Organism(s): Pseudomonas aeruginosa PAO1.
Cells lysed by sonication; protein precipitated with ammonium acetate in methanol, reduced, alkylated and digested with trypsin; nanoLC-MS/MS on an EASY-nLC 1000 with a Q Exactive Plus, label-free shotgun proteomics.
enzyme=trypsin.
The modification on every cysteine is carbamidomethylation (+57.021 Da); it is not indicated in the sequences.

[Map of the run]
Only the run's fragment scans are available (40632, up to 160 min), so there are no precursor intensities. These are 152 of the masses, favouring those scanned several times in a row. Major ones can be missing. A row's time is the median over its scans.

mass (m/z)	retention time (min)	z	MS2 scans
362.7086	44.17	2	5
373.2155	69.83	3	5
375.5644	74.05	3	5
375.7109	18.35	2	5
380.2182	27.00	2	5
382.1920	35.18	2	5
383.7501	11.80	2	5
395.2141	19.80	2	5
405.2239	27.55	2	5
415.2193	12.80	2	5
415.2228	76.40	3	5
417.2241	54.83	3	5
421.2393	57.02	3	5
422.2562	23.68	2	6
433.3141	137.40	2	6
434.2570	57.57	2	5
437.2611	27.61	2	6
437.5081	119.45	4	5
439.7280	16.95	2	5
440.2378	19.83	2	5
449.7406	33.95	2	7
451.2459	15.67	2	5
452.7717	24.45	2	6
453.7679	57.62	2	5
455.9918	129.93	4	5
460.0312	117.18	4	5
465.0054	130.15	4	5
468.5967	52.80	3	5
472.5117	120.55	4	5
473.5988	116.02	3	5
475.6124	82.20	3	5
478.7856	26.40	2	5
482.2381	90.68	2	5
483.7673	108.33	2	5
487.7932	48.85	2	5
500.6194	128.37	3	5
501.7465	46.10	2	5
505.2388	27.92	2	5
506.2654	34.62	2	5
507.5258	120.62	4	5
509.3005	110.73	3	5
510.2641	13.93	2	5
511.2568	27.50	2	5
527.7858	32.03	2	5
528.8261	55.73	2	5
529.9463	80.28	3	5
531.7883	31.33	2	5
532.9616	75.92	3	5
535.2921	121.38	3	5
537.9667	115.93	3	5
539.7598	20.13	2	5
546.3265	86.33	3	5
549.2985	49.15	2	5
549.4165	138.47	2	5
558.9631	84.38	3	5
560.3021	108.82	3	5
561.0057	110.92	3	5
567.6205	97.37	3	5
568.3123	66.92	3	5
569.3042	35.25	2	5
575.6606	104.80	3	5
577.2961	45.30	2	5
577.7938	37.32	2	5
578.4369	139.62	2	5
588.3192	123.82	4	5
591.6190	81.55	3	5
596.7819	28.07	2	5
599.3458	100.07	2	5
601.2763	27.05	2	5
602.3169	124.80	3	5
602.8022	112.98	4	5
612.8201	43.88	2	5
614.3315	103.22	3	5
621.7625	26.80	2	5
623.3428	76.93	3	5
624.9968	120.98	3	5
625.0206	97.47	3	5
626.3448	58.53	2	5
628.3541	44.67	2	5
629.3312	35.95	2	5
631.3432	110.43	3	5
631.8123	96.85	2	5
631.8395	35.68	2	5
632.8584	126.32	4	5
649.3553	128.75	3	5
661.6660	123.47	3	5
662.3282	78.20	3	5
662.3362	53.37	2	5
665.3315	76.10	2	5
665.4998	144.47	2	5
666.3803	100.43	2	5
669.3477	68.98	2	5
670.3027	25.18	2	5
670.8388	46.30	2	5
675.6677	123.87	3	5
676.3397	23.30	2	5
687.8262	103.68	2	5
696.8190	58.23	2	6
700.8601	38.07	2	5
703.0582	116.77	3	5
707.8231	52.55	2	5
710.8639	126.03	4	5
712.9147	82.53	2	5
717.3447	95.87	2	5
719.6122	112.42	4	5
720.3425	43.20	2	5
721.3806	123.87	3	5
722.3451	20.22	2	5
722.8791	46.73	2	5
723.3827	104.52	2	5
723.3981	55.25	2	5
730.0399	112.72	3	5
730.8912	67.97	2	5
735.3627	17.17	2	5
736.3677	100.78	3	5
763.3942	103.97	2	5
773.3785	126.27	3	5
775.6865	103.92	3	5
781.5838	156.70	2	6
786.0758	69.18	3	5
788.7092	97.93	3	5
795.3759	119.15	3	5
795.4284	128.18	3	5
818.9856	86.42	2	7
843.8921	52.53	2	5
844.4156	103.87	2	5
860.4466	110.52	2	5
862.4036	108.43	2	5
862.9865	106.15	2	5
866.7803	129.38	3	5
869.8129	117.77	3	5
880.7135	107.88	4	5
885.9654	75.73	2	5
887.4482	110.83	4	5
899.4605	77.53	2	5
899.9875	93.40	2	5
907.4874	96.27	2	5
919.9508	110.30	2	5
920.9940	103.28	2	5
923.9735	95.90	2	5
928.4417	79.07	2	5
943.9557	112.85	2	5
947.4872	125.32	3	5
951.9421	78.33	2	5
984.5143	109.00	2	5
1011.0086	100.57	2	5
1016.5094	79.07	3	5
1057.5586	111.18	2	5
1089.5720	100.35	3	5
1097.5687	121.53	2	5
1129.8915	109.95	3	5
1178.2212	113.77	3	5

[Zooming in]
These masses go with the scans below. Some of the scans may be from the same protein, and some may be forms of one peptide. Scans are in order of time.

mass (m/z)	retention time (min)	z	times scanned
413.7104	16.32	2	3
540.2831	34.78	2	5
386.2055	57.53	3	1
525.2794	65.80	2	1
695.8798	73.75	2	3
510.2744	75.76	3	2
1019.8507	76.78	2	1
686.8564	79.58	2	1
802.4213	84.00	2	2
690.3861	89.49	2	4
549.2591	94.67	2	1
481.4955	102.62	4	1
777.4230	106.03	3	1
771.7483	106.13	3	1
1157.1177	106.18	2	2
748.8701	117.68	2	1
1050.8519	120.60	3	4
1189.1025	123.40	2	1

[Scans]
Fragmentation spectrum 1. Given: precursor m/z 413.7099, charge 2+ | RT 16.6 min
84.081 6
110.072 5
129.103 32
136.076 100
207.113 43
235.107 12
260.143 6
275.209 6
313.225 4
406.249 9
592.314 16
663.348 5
What each peak is:
- 275.209: y2+
- 406.249: y3+
- 592.314: y5+
- 663.348: y6+
- 235.107: b2+
- 129.103: y1-H2O+
- 207.113: a2+
- 260.143: int. MK
- 84.081: immonium K-NH3
- 136.076: immonium Y
Putative peptide: YAGEMKK
Probability correct: 0.99
From: Phosphoenolpyruvate carboxykinase (ATP) (pckA, Q9HTZ7)

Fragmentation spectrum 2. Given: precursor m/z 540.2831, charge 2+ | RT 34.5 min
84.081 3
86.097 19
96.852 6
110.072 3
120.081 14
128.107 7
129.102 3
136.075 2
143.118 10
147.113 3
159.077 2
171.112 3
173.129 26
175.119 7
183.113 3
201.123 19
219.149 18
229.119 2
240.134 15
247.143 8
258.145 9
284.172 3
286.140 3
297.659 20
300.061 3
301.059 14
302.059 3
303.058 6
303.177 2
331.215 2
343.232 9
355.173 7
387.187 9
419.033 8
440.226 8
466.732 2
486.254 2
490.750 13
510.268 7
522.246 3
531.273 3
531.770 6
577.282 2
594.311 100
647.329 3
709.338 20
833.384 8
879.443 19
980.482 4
What each peak is:
- 175.119: y1+
- 303.177: y2+
- 594.311: y5+
- 297.659: y5++
- 709.338: y6+
- 355.173: y6++
- 879.443: y8+
- 440.226: y8++
- 980.482: y9+
- 490.750: y9++
- 201.123: b2+
- 258.145: b3+
- 486.254: b5+
- 577.282: y5-NH3+
- 183.113: b2-H2O+
- 240.134: b3-H2O+
- 173.129: a2+
- 531.273: parent-H2O++
- 531.770: parent-NH3++
- 143.118: int. GI-CO
- 159.077: int. TG
- 171.112: int. GI
- 229.119: int. ID
- 286.140: int. GID
- 387.187: int. TGID
- 86.097: immonium L/I
- 110.072: immonium H
Putative peptide: VTGIDPGHQR
Probability correct: 0.99
From: Rubredoxin-NAD(+) reductase (alkT, Q9HTK9)

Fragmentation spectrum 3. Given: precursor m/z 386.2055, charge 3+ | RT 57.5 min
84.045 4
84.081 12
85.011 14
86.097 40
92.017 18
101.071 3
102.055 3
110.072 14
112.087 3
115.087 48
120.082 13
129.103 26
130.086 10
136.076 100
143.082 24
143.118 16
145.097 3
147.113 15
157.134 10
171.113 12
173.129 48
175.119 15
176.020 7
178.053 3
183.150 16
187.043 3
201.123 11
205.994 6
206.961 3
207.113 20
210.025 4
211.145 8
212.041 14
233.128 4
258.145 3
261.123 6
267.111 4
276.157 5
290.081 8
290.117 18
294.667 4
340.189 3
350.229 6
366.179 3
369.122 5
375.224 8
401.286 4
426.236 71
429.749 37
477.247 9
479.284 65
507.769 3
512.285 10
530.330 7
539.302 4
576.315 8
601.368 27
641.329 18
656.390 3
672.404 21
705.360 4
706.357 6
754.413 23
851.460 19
What each peak is:
- 147.113: y1+
- 276.157: y2+
- 375.224: y3+
- 512.285: y4+
- 641.329: y5+
- 754.413: y6+
- 851.460: y7+
- 426.236: y7++
- 507.769: y8++
- 143.082: b2+
- 129.103: y1-H2O+
- 130.086: y1-NH3+
- 258.145: y2-H2O+
- 115.087: a2+
- 183.150: int. PL-CO
- 211.145: int. PL
- 233.128: int. YP-CO
- 261.123: int. YP
- 267.111: int. EH
- 340.189: int. PLE
- 366.179: int. EHV
- 477.247: int. PLEH
- 576.315: int. PLEHV
- 705.360: int. PLEHVE
- 84.045: immonium E-H2O
- 84.081: immonium K-NH3
- 86.097: immonium L/I
- 102.055: immonium E
- 110.072: immonium H
- 136.076: immonium Y
Putative peptide: AAYPLEHVEK
Probability correct: 0.99
From: Phosphoenolpyruvate carboxykinase (ATP) (pckA, Q9HTZ7)

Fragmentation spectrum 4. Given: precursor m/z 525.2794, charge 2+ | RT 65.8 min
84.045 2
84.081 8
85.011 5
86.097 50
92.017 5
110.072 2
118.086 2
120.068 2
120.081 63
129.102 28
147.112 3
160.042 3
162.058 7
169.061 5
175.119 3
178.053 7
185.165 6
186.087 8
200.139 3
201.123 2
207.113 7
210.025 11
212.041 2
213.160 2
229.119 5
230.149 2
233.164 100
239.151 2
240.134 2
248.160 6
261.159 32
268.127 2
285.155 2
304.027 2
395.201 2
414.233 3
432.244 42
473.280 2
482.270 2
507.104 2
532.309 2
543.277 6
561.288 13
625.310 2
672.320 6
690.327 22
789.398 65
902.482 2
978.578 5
What each peak is:
- 147.112: y1+
- 248.160: y2+
- 432.244: y4+
- 561.288: y5+
- 690.327: y6+
- 789.398: y7+
- 395.201: y7++
- 902.482: y8+
- 261.159: b2+
- 129.102: y1-H2O+
- 230.149: y2-H2O+
- 414.233: y4-H2O+
- 543.277: y5-H2O+
- 672.320: y6-H2O+
- 233.164: a2+
- 185.165: int. IV-CO
- 201.123: int. VE-CO
- 213.160: int. IV
- 229.119: int. VE
- 84.045: immonium E-H2O
- 84.081: immonium K-NH3
- 86.097: immonium L/I
- 120.081: immonium F
Putative peptide: FIVEEPSTK
Probability correct: 0.99
From: Phosphoenolpyruvate carboxykinase (ATP) (pckA, Q9HTZ7)

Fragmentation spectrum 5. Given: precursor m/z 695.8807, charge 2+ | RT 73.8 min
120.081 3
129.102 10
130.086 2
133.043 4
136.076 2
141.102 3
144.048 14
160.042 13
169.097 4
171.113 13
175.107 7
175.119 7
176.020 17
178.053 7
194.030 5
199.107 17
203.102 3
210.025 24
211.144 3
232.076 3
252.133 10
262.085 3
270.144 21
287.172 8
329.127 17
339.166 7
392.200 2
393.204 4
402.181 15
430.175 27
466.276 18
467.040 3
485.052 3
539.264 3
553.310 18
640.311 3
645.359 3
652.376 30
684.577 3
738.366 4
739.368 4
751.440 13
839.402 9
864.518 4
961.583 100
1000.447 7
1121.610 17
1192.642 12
What each peak is:
- 175.119: y1+
- 466.276: y4+
- 553.310: y5+
- 652.376: y6+
- 751.440: y7+
- 864.518: y8+
- 961.583: y9+
- 1121.610: y10+
- 1192.642: y11+
- 645.359: y12++
- 199.107: b2+
- 270.144: b3+
- 430.175: b4+
- 640.311: b6+
- 739.368: b7+
- 252.133: b3-H2O+
- 171.113: a2+
- 402.181: a4+
- 141.102: int. PA-CO
- 169.097: int. PA
- 211.144: int. PL
- 232.076: int. AC
- 329.127: int. PAC
- 539.264: int. PACPL
- 133.043: immonium C(cam)
Putative peptide: TPACPLVVSPPPR
Probability correct: 0.99
From: Rubredoxin-NAD(+) reductase (alkT, Q9HTK9)

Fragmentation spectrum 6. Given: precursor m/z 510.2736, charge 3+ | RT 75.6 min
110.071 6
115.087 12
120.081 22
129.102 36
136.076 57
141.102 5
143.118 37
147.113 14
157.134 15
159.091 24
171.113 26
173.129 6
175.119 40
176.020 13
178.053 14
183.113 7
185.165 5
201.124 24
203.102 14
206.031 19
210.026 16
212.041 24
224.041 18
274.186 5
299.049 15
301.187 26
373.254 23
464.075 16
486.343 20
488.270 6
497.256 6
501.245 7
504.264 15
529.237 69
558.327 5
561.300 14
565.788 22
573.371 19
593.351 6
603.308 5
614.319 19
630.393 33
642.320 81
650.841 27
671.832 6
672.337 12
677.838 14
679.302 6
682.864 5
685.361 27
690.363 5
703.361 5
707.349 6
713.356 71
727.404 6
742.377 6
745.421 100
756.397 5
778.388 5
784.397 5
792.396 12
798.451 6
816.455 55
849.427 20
What each peak is:
- 175.119: y1+
- 274.186: y2+
- 373.254: y3+
- 486.343: y4+
- 573.371: y5+
- 630.393: y6+
- 745.421: y7+
- 816.455: y8+
- 529.237: b5+
- 642.320: b6+
- 713.356: b7+
- 784.397: b8+
- 727.404: y7-H2O+
- 798.451: y8-H2O+
- 685.361: a7+
- 756.397: a8+
- 504.264: parent-H2O+++
- 173.129: int. SL-CO
- 183.113: int. SL-H2O
- 201.124: int. SL
Putative peptide: RGEGELAAN(+0.98)GSLVVR
Probability correct: 0.99
From: Phosphoenolpyruvate carboxykinase (ATP) (pckA, Q9HTZ7)

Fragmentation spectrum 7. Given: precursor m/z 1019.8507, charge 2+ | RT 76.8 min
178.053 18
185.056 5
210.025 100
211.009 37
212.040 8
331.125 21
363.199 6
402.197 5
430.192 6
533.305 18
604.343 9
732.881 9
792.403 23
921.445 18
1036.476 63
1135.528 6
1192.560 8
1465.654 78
What each peak is: -
Putative peptide: no confident match

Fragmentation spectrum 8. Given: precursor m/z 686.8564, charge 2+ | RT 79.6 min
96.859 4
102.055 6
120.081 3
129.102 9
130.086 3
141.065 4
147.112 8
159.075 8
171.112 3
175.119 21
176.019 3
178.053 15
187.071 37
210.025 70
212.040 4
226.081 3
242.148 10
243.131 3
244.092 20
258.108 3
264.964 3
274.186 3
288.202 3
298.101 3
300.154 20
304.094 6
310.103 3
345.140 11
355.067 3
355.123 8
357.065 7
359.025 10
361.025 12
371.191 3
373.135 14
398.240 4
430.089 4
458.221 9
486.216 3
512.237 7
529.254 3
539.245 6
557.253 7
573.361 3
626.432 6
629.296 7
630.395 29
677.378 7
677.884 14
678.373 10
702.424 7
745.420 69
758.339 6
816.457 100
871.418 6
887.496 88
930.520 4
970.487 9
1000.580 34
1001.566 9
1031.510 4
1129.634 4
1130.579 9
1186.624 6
Against scan 6, the neutral mass is about 156.10 Da lighter. The peaks in common include that scan's y1+, y2+, y6+, y7+ and y8+. Moved by the same mass: scan 6's b5+ to 373.135 (b4+ here), b6+ to 486.216 (b5+ here), b7+ to 557.253 (b6+ here).
What each peak is:
- 175.119: y1+
- 274.186: y2+
- 630.395: y6+
- 745.420: y7+
- 816.457: y8+
- 887.496: y9+
- 1000.580: y10+
- 1129.634: y11+
- 187.071: b2+
- 244.092: b3+
- 373.135: b4+
- 486.216: b5+
- 557.253: b6+
- 226.081: b3-H2O+
- 355.123: b4-H2O+
- 539.245: b6-H2O+
- 159.075: a2+
- 345.140: a4+
- 458.221: a5+
- 243.131: int. EL
- 258.108: int. AAN(+0.98)
- 300.154: int. GEL
- 371.191: int. GELA
- 102.055: immonium E
Putative peptide: GEGELAAN(+0.98)GSLVVR
Probability correct: 0.99
From: Phosphoenolpyruvate carboxykinase (ATP) (pckA, Q9HTZ7)

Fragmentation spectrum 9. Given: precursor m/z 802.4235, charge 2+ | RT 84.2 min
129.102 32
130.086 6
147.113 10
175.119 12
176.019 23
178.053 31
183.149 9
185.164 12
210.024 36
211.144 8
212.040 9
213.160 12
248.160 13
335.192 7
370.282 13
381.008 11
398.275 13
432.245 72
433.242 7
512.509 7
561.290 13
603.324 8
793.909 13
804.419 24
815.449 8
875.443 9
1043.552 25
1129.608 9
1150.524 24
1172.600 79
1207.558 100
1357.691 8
Compared with scan 4, the neutral mass is about 554.29 Da heavier. Recurring here: that scan's y1+, y2+, y4+ and y5+.
What each peak is:
- 147.113: y1+
- 248.160: y2+
- 335.192: y3+
- 432.245: y4+
- 561.290: y5+
- 603.324: y10++
- 1043.552: b9+
- 1172.600: b10+
- 129.102: y1-H2O+
- 130.086: y1-NH3+
- 793.909: parent-NH3++
Putative peptide: SPVDRFIVEEPSTK
Probability correct: 0.99
From: Phosphoenolpyruvate carboxykinase (ATP) (pckA, Q9HTZ7)

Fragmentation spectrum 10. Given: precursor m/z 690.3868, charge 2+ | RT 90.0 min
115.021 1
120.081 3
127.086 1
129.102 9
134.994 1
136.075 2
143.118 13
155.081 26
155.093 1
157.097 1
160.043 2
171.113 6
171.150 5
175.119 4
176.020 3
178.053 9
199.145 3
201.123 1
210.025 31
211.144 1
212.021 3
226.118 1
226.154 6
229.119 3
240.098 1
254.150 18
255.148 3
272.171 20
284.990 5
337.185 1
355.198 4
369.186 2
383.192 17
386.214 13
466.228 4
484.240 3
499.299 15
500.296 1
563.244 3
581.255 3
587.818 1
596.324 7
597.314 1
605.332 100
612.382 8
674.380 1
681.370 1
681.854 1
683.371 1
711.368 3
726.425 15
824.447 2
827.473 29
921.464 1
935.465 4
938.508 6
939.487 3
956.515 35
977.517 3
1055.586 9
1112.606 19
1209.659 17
What each peak is:
- 175.119: y1+
- 272.171: y2+
- 386.214: y3+
- 499.299: y4+
- 612.382: y5+
- 726.425: y6+
- 827.473: y7+
- 956.515: y8+
- 1055.586: y9+
- 1112.606: y10+
- 1209.659: y11+
- 605.332: y11++
- 171.113: b2+
- 255.148: y2-NH3+
- 369.186: y3-NH3+
- 938.508: y8-H2O+
- 939.487: y8-NH3+
- 596.324: y11-H2O++
- 143.118: a2+
- 127.086: int. PG-CO
- 129.102: int. GV-CO
- 155.081: int. PG
- 157.097: int. GV
- 201.123: int. VE-CO
- 229.119: int. VE
- 254.150: int. VPG
- 383.192: int. PGVE
- 484.240: int. PGVET
Putative peptide: AVPGVETNLLNPR
Probability correct: 0.99
From: Phosphoenolpyruvate carboxykinase (ATP) (pckA, Q9HTZ7)

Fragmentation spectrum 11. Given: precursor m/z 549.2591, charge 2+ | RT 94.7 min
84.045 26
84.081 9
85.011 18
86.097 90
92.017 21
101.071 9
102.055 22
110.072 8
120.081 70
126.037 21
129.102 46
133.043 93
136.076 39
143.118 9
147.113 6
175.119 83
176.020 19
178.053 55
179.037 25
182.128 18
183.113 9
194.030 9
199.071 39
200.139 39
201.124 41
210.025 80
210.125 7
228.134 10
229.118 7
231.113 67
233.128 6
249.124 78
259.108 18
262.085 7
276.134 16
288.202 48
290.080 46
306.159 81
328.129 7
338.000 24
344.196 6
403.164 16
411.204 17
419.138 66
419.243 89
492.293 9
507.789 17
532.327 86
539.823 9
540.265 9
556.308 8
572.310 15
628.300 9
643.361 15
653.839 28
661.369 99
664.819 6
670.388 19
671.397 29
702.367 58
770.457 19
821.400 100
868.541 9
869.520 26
What each peak is:
- 175.119: y1+
- 306.159: y2+
- 419.243: y3+
- 532.327: y4+
- 661.369: y5+
- 821.400: y6+
- 411.204: y6++
- 643.361: y5-H2O+
- 259.108: b2-H2O+
- 419.138: b3-H2O+
- 102.055: a1+
- 249.124: a2+
- 262.085: int. CE-CO
- 290.080: int. CE
- 403.164: int. CEL
- 84.045: immonium E-H2O
- 86.097: immonium L/I
- 120.081: immonium F
- 133.043: immonium C(cam)
Putative peptide: EFCELIMR
Probability correct: 0.99
From: 3-deoxy-D-manno-octulosonate 8-phosphate phosphatase KdsC (PA4458, Q9HVV9)

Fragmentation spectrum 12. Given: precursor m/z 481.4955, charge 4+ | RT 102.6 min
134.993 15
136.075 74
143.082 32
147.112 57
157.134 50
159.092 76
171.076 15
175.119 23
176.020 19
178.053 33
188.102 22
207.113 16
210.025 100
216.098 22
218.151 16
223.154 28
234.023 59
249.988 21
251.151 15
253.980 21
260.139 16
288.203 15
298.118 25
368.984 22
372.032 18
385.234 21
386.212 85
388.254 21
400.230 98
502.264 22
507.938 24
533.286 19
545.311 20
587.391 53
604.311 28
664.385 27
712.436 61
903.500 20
What each peak is:
- 147.112: y1+
- 218.151: y2+
- 388.254: y4+
- 587.391: y6+
- 533.286: y10++
- 604.311: y12++
- 507.938: y15+++
- 216.098: b2+
- 385.234: y8-H2O++
- 188.102: a2+
- 136.075: immonium Y
- 159.092: immonium W
Putative peptide: NTWADKAAYDEAAKGLAK
Probability correct: 0.90
From: Phosphoenolpyruvate carboxykinase (ATP) (pckA, Q9HTZ7)

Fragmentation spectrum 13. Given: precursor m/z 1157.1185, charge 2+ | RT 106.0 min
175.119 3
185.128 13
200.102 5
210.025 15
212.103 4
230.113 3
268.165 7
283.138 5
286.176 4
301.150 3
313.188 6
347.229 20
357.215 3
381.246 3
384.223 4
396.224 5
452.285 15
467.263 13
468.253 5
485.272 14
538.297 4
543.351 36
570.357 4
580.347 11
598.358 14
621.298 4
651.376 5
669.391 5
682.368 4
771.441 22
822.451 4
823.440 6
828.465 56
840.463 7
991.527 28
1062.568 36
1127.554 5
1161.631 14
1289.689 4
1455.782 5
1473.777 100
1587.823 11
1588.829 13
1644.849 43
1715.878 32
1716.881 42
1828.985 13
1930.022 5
What each peak is:
- 347.229: y3+
- 543.351: y5+
- 771.441: y7+
- 828.465: y8+
- 991.527: y9+
- 1062.568: y10+
- 1161.631: y11+
- 1289.689: y12+
- 1473.777: y14+
- 1587.823: y15+
- 1644.849: y16+
- 1715.878: y17+
- 1828.985: y18+
- 1930.022: y19+
- 185.128: b2+
- 384.223: b4+
- 485.272: b5+
- 598.358: b6+
- 669.391: b7+
- 840.463: b9+
- 1455.782: y14-H2O+
- 467.263: b5-H2O+
- 468.253: b5-NH3+
- 580.347: b6-H2O+
- 651.376: b7-H2O+
- 822.451: b9-H2O+
- 823.440: b9-NH3+
- 570.357: a6+
- 200.102: int. AQ
- 212.103: int. NP
- 230.113: int. QT
- 268.165: int. TLA-H2O
- 283.138: int. AQT-H2O
- 286.176: int. TLA
- 301.150: int. AQT
- 313.188: int. LAQ
- 1588.829: y15+ iso1
- 1716.881: y17+ iso1
Putative peptide: ALAQTLAGNPSQVAYGPMPVTVK
Probability correct: 0.99
From: Rubredoxin-NAD(+) reductase (alkT, Q9HTK9)

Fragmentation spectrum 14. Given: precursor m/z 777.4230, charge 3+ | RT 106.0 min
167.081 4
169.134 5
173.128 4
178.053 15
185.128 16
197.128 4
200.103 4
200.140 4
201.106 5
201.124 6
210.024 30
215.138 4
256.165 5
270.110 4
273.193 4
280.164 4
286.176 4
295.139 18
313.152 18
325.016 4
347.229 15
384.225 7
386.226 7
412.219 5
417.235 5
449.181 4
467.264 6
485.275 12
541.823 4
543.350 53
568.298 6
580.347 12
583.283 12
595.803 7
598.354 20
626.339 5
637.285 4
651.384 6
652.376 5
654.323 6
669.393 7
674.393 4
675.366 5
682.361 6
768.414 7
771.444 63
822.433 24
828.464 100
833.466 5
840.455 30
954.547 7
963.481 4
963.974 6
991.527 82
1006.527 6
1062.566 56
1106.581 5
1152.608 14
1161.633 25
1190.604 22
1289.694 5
What each peak is:
- 347.229: y3+
- 543.350: y5+
- 674.393: y6+
- 771.444: y7+
- 386.226: y7++
- 828.464: y8+
- 991.527: y9+
- 1062.566: y10+
- 1161.633: y11+
- 1289.694: y12+
- 185.128: b2+
- 256.165: b3+
- 384.225: b4+
- 485.275: b5+
- 598.354: b6+
- 669.393: b7+
- 840.455: b9+
- 215.138: y4-NH3++
- 467.264: b5-H2O+
- 580.347: b6-H2O+
- 651.384: b7-H2O+
- 169.134: int. PV-CO
- 173.128: int. VT-CO
- 197.128: int. PV
- 200.103: int. AQ
- 201.124: int. VT
- 286.176: int. TLA
Putative peptide: ALAQTLAGNP(+15.99)SQVAYGPMPVTVK as its M+1 isotope
Probability correct: 0.90
From: Rubredoxin-NAD(+) reductase (alkT, Q9HTK9)

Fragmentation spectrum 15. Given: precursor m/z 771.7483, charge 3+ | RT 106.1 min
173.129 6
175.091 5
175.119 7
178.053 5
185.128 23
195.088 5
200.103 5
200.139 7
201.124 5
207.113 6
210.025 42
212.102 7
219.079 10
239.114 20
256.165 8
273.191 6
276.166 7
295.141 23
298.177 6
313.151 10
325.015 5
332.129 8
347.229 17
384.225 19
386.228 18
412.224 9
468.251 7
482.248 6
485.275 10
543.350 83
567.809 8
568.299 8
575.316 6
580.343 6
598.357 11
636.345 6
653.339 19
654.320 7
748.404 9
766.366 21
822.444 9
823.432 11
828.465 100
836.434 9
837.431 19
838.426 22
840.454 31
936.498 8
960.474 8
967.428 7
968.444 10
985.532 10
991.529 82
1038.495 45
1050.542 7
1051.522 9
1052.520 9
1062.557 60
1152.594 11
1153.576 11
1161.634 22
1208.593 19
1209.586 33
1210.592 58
Same neutral mass as scan 13, at another charge and at about the same time. Shared peaks include that scan's b6+, b9+, y3+, y5+, y8+, y9+, y10+ and y11+.
What each peak is:
- 347.229: y3+
- 543.350: y5+
- 386.228: y7++
- 828.465: y8+
- 991.529: y9+
- 1062.557: y10+
- 1161.634: y11+
- 185.128: b2+
- 256.165: b3+
- 384.225: b4+
- 485.275: b5+
- 598.357: b6+
- 840.454: b9+
- 1152.594: b12+
- 636.345: y12-H2O++
- 580.343: b6-H2O+
- 822.444: b9-H2O+
- 823.432: b9-NH3+
- 173.129: int. VT-CO
- 200.103: int. AQ
- 201.124: int. VT
- 212.102: int. NP
- 295.141: int. PSQ-H2O
- 298.177: int. PVT
- 313.151: int. PSQ
Putative peptide: ALAQTLAGNPSQVAYGPMPVTVK
Probability correct: 0.99
From: Rubredoxin-NAD(+) reductase (alkT, Q9HTK9)

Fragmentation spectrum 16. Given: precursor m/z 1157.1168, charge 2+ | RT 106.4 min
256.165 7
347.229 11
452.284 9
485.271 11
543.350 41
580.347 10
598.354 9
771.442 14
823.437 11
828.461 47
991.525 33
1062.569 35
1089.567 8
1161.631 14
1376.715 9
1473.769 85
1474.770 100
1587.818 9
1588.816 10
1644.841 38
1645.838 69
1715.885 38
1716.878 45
The same precursor as scan 13 and at about the same time. The peaks in common include that scan's y8+, y9+, y10+, y11+, y14+, y15+, y16+ and y17+.
What each peak is:
- 347.229: y3+
- 543.350: y5+
- 771.442: y7+
- 828.461: y8+
- 991.525: y9+
- 1062.569: y10+
- 1161.631: y11+
- 1376.715: y13+
- 1473.769: y14+
- 1587.818: y15+
- 1644.841: y16+
- 1715.885: y17+
- 256.165: b3+
- 485.271: b5+
- 598.354: b6+
- 580.347: b6-H2O+
- 823.437: b9-NH3+
- 1474.770: y14+ iso1
- 1588.816: y15+ iso1
- 1645.838: y16+ iso1
- 1716.878: y17+ iso1
Putative peptide: ALAQTLAGNPSQVAYGPMPVTVK
Probability correct: 0.99
From: Rubredoxin-NAD(+) reductase (alkT, Q9HTK9)

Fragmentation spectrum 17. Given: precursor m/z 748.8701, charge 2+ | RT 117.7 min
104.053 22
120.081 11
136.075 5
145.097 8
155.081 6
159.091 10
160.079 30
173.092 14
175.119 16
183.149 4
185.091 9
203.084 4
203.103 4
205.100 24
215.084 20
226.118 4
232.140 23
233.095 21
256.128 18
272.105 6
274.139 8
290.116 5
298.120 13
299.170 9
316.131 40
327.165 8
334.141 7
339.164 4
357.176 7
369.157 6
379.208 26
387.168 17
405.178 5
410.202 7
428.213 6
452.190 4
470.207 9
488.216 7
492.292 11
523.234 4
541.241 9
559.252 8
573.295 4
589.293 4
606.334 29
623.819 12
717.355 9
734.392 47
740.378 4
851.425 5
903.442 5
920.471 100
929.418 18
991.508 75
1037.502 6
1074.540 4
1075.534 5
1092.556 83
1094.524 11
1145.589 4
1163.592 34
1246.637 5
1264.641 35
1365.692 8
What each peak is:
- 175.119: y1+
- 232.140: y2+
- 379.208: y3+
- 492.292: y4+
- 606.334: y5+
- 734.392: y6+
- 920.471: y7+
- 991.508: y8+
- 1092.556: y9+
- 1163.592: y10+
- 1264.641: y11+
- 1365.692: y12+
- 233.095: b2+
- 334.141: b3+
- 405.178: b4+
- 903.442: y7-NH3+
- 1074.540: y9-H2O+
- 1075.534: y9-NH3+
- 1145.589: y10-H2O+
- 573.295: y10-H2O++
- 1246.637: y11-H2O+
- 623.819: y11-H2O++
- 215.084: b2-H2O+
- 316.131: b3-H2O+
- 387.168: b4-H2O+
- 488.216: b5-H2O+
- 559.252: b6-H2O+
- 205.100: a2+
- 145.097: int. TA-CO
- 155.081: int. TA-H2O
- 173.092: int. TA
- 185.091: int. TT-H2O
- 203.103: int. TT
- 256.128: int. TTA-H2O
- 274.139: int. TTA
- 104.053: immonium M
- 120.081: immonium F
- 159.091: immonium W
Putative peptide: MTTATAWQNLFGR
Probability correct: 0.99
From: Phosphoenolpyruvate carboxykinase (ATP) (pckA, Q9HTZ7)

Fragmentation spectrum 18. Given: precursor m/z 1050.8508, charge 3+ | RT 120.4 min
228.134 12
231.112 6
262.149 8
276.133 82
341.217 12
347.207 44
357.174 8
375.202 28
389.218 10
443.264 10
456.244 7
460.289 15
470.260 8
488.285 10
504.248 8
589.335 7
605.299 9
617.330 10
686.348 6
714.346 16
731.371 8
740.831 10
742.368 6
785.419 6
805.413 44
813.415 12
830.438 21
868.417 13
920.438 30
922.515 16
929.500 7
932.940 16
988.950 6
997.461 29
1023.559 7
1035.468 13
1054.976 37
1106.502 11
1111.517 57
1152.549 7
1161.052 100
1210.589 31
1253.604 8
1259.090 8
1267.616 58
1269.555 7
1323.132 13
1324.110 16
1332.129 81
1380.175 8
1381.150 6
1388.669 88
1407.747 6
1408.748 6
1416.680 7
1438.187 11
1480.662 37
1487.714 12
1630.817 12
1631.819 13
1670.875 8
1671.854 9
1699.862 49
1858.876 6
What each peak is:
- 262.149: y2+
- 504.248: y4+
- 605.299: y5+
- 805.413: y7+
- 920.438: y8+
- 1035.468: y9+
- 1106.502: y10+
- 1269.555: y11+
- 1480.662: y13+
- 740.831: y13++
- 868.417: y15++
- 932.940: y16++
- 997.461: y17++
- 1054.976: y18++
- 1111.517: y19++
- 1161.052: y20++
- 1210.589: y21++
- 1267.616: y22++
- 1332.129: y23++
- 1388.669: y24++
- 276.133: b3+
- 375.202: b4+
- 488.285: b5+
- 617.330: b6+
- 731.371: b7+
- 830.438: b8+
- 929.500: b9+
- 1670.875: b15+
- 988.950: y17-NH3++
- 1259.090: y22-NH3++
- 1323.132: y23-H2O++
- 714.346: b7-NH3+
- 813.415: b8-NH3+
- 347.207: a4+
- 460.289: a5+
- 589.335: a6+
- 228.134: int. GAV
- 341.217: int. GAVL
- 357.174: int. LEN
- 456.244: int. VLEN
Putative peptide: FGAVLENVVLDEERVPNYADDSLTQNSR
Probability correct: 0.99
From: Phosphoenolpyruvate carboxykinase (ATP) (pckA, Q9HTZ7)

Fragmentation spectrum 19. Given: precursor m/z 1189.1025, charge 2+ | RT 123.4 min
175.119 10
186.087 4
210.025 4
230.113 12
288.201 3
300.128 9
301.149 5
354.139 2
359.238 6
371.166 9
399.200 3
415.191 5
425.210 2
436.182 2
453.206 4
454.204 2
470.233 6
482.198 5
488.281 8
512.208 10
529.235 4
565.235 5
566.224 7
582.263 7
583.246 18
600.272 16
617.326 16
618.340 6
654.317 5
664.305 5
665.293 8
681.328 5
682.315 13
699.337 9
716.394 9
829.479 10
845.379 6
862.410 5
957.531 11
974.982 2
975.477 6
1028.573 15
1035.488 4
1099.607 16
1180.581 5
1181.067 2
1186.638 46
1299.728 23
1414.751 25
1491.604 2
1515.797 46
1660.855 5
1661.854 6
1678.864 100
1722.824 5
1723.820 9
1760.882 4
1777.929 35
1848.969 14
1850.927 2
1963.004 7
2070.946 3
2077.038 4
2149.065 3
What each peak is:
- 175.119: y1+
- 288.201: y2+
- 359.238: y3+
- 488.281: y4+
- 617.326: y5+
- 716.394: y6+
- 829.479: y7+
- 957.531: y8+
- 1028.573: y9+
- 1099.607: y10+
- 1186.638: y11+
- 1299.728: y12+
- 1414.751: y13+
- 1515.797: y14+
- 1678.864: y15+
- 1777.929: y16+
- 1848.969: y17+
- 1963.004: y18+
- 2077.038: y19+
- 230.113: b2+
- 301.149: b3+
- 415.191: b4+
- 529.235: b5+
- 600.272: b6+
- 699.337: b7+
- 862.410: b8+
- 1760.882: b17+
- 1660.855: y15-H2O+
- 1661.854: y15-NH3+
- 512.208: b5-NH3+
- 582.263: b6-H2O+
- 583.246: b6-NH3+
- 681.328: b7-H2O+
- 682.315: b7-NH3+
- 845.379: b8-NH3+
- 1180.581: parent-NH3++
- 186.087: int. AN
- 300.128: int. ANN
- 371.166: int. ANNA
- 399.200: int. NNAV
Putative peptide: TQANNAVYTDISAAQLVEEAIR
Probability correct: 0.99
From: Phosphoenolpyruvate carboxykinase (ATP) (pckA, Q9HTZ7)

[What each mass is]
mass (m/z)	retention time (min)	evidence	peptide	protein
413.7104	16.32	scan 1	YAGEMKK	pckA
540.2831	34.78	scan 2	VTGIDPGHQR	alkT
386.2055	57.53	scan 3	AAYPLEHVEK	pckA
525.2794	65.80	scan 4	FIVEEPSTK	pckA
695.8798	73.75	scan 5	TPACPLVVSPPPR	alkT
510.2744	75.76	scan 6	RGEGELAAN(+0.98)GSLVVR	pckA
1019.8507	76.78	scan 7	unknown	-
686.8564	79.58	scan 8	GEGELAAN(+0.98)GSLVVR	pckA
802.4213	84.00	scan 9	SPVDRFIVEEPSTK	pckA
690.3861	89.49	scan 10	AVPGVETNLLNPR	pckA
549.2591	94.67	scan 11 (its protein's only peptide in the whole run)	EFCELIMR	3-deoxy-D-manno-octulosonate 8-phosphate phosphatase KdsC (Q9HVV9) (rests on one peptide)
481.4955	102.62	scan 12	NTWADKAAYDEAAKGLAK	pckA
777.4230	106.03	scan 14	ALAQTLAGNP(+15.99)SQVAYGPMPVTVK as its M+1 isotope	alkT
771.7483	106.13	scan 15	ALAQTLAGNPSQVAYGPMPVTVK	alkT
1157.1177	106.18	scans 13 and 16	ALAQTLAGNPSQVAYGPMPVTVK	alkT
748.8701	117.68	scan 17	MTTATAWQNLFGR	pckA
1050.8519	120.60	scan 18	FGAVLENVVLDEERVPNYADDSLTQNSR	pckA
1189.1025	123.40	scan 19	TQANNAVYTDISAAQLVEEAIR	pckA

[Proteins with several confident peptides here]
- Scans 1, 3, 4, 6, 8, 9, 10, 12, 17, 18 and 19: 11 peptides of Phosphoenolpyruvate carboxykinase (ATP) (pckA, Q9HTZ7). These scans cover residues 2-38, 46-59, 111-123, 179-185, 278-315 and 461-491 of its 513 residues.
- Scans 2, 5, 13, 14, 15 and 16: 3 peptides of Rubredoxin-NAD(+) reductase (alkT, Q9HTK9). These scans cover residues 83-92 and 298-333 of its 384 residues.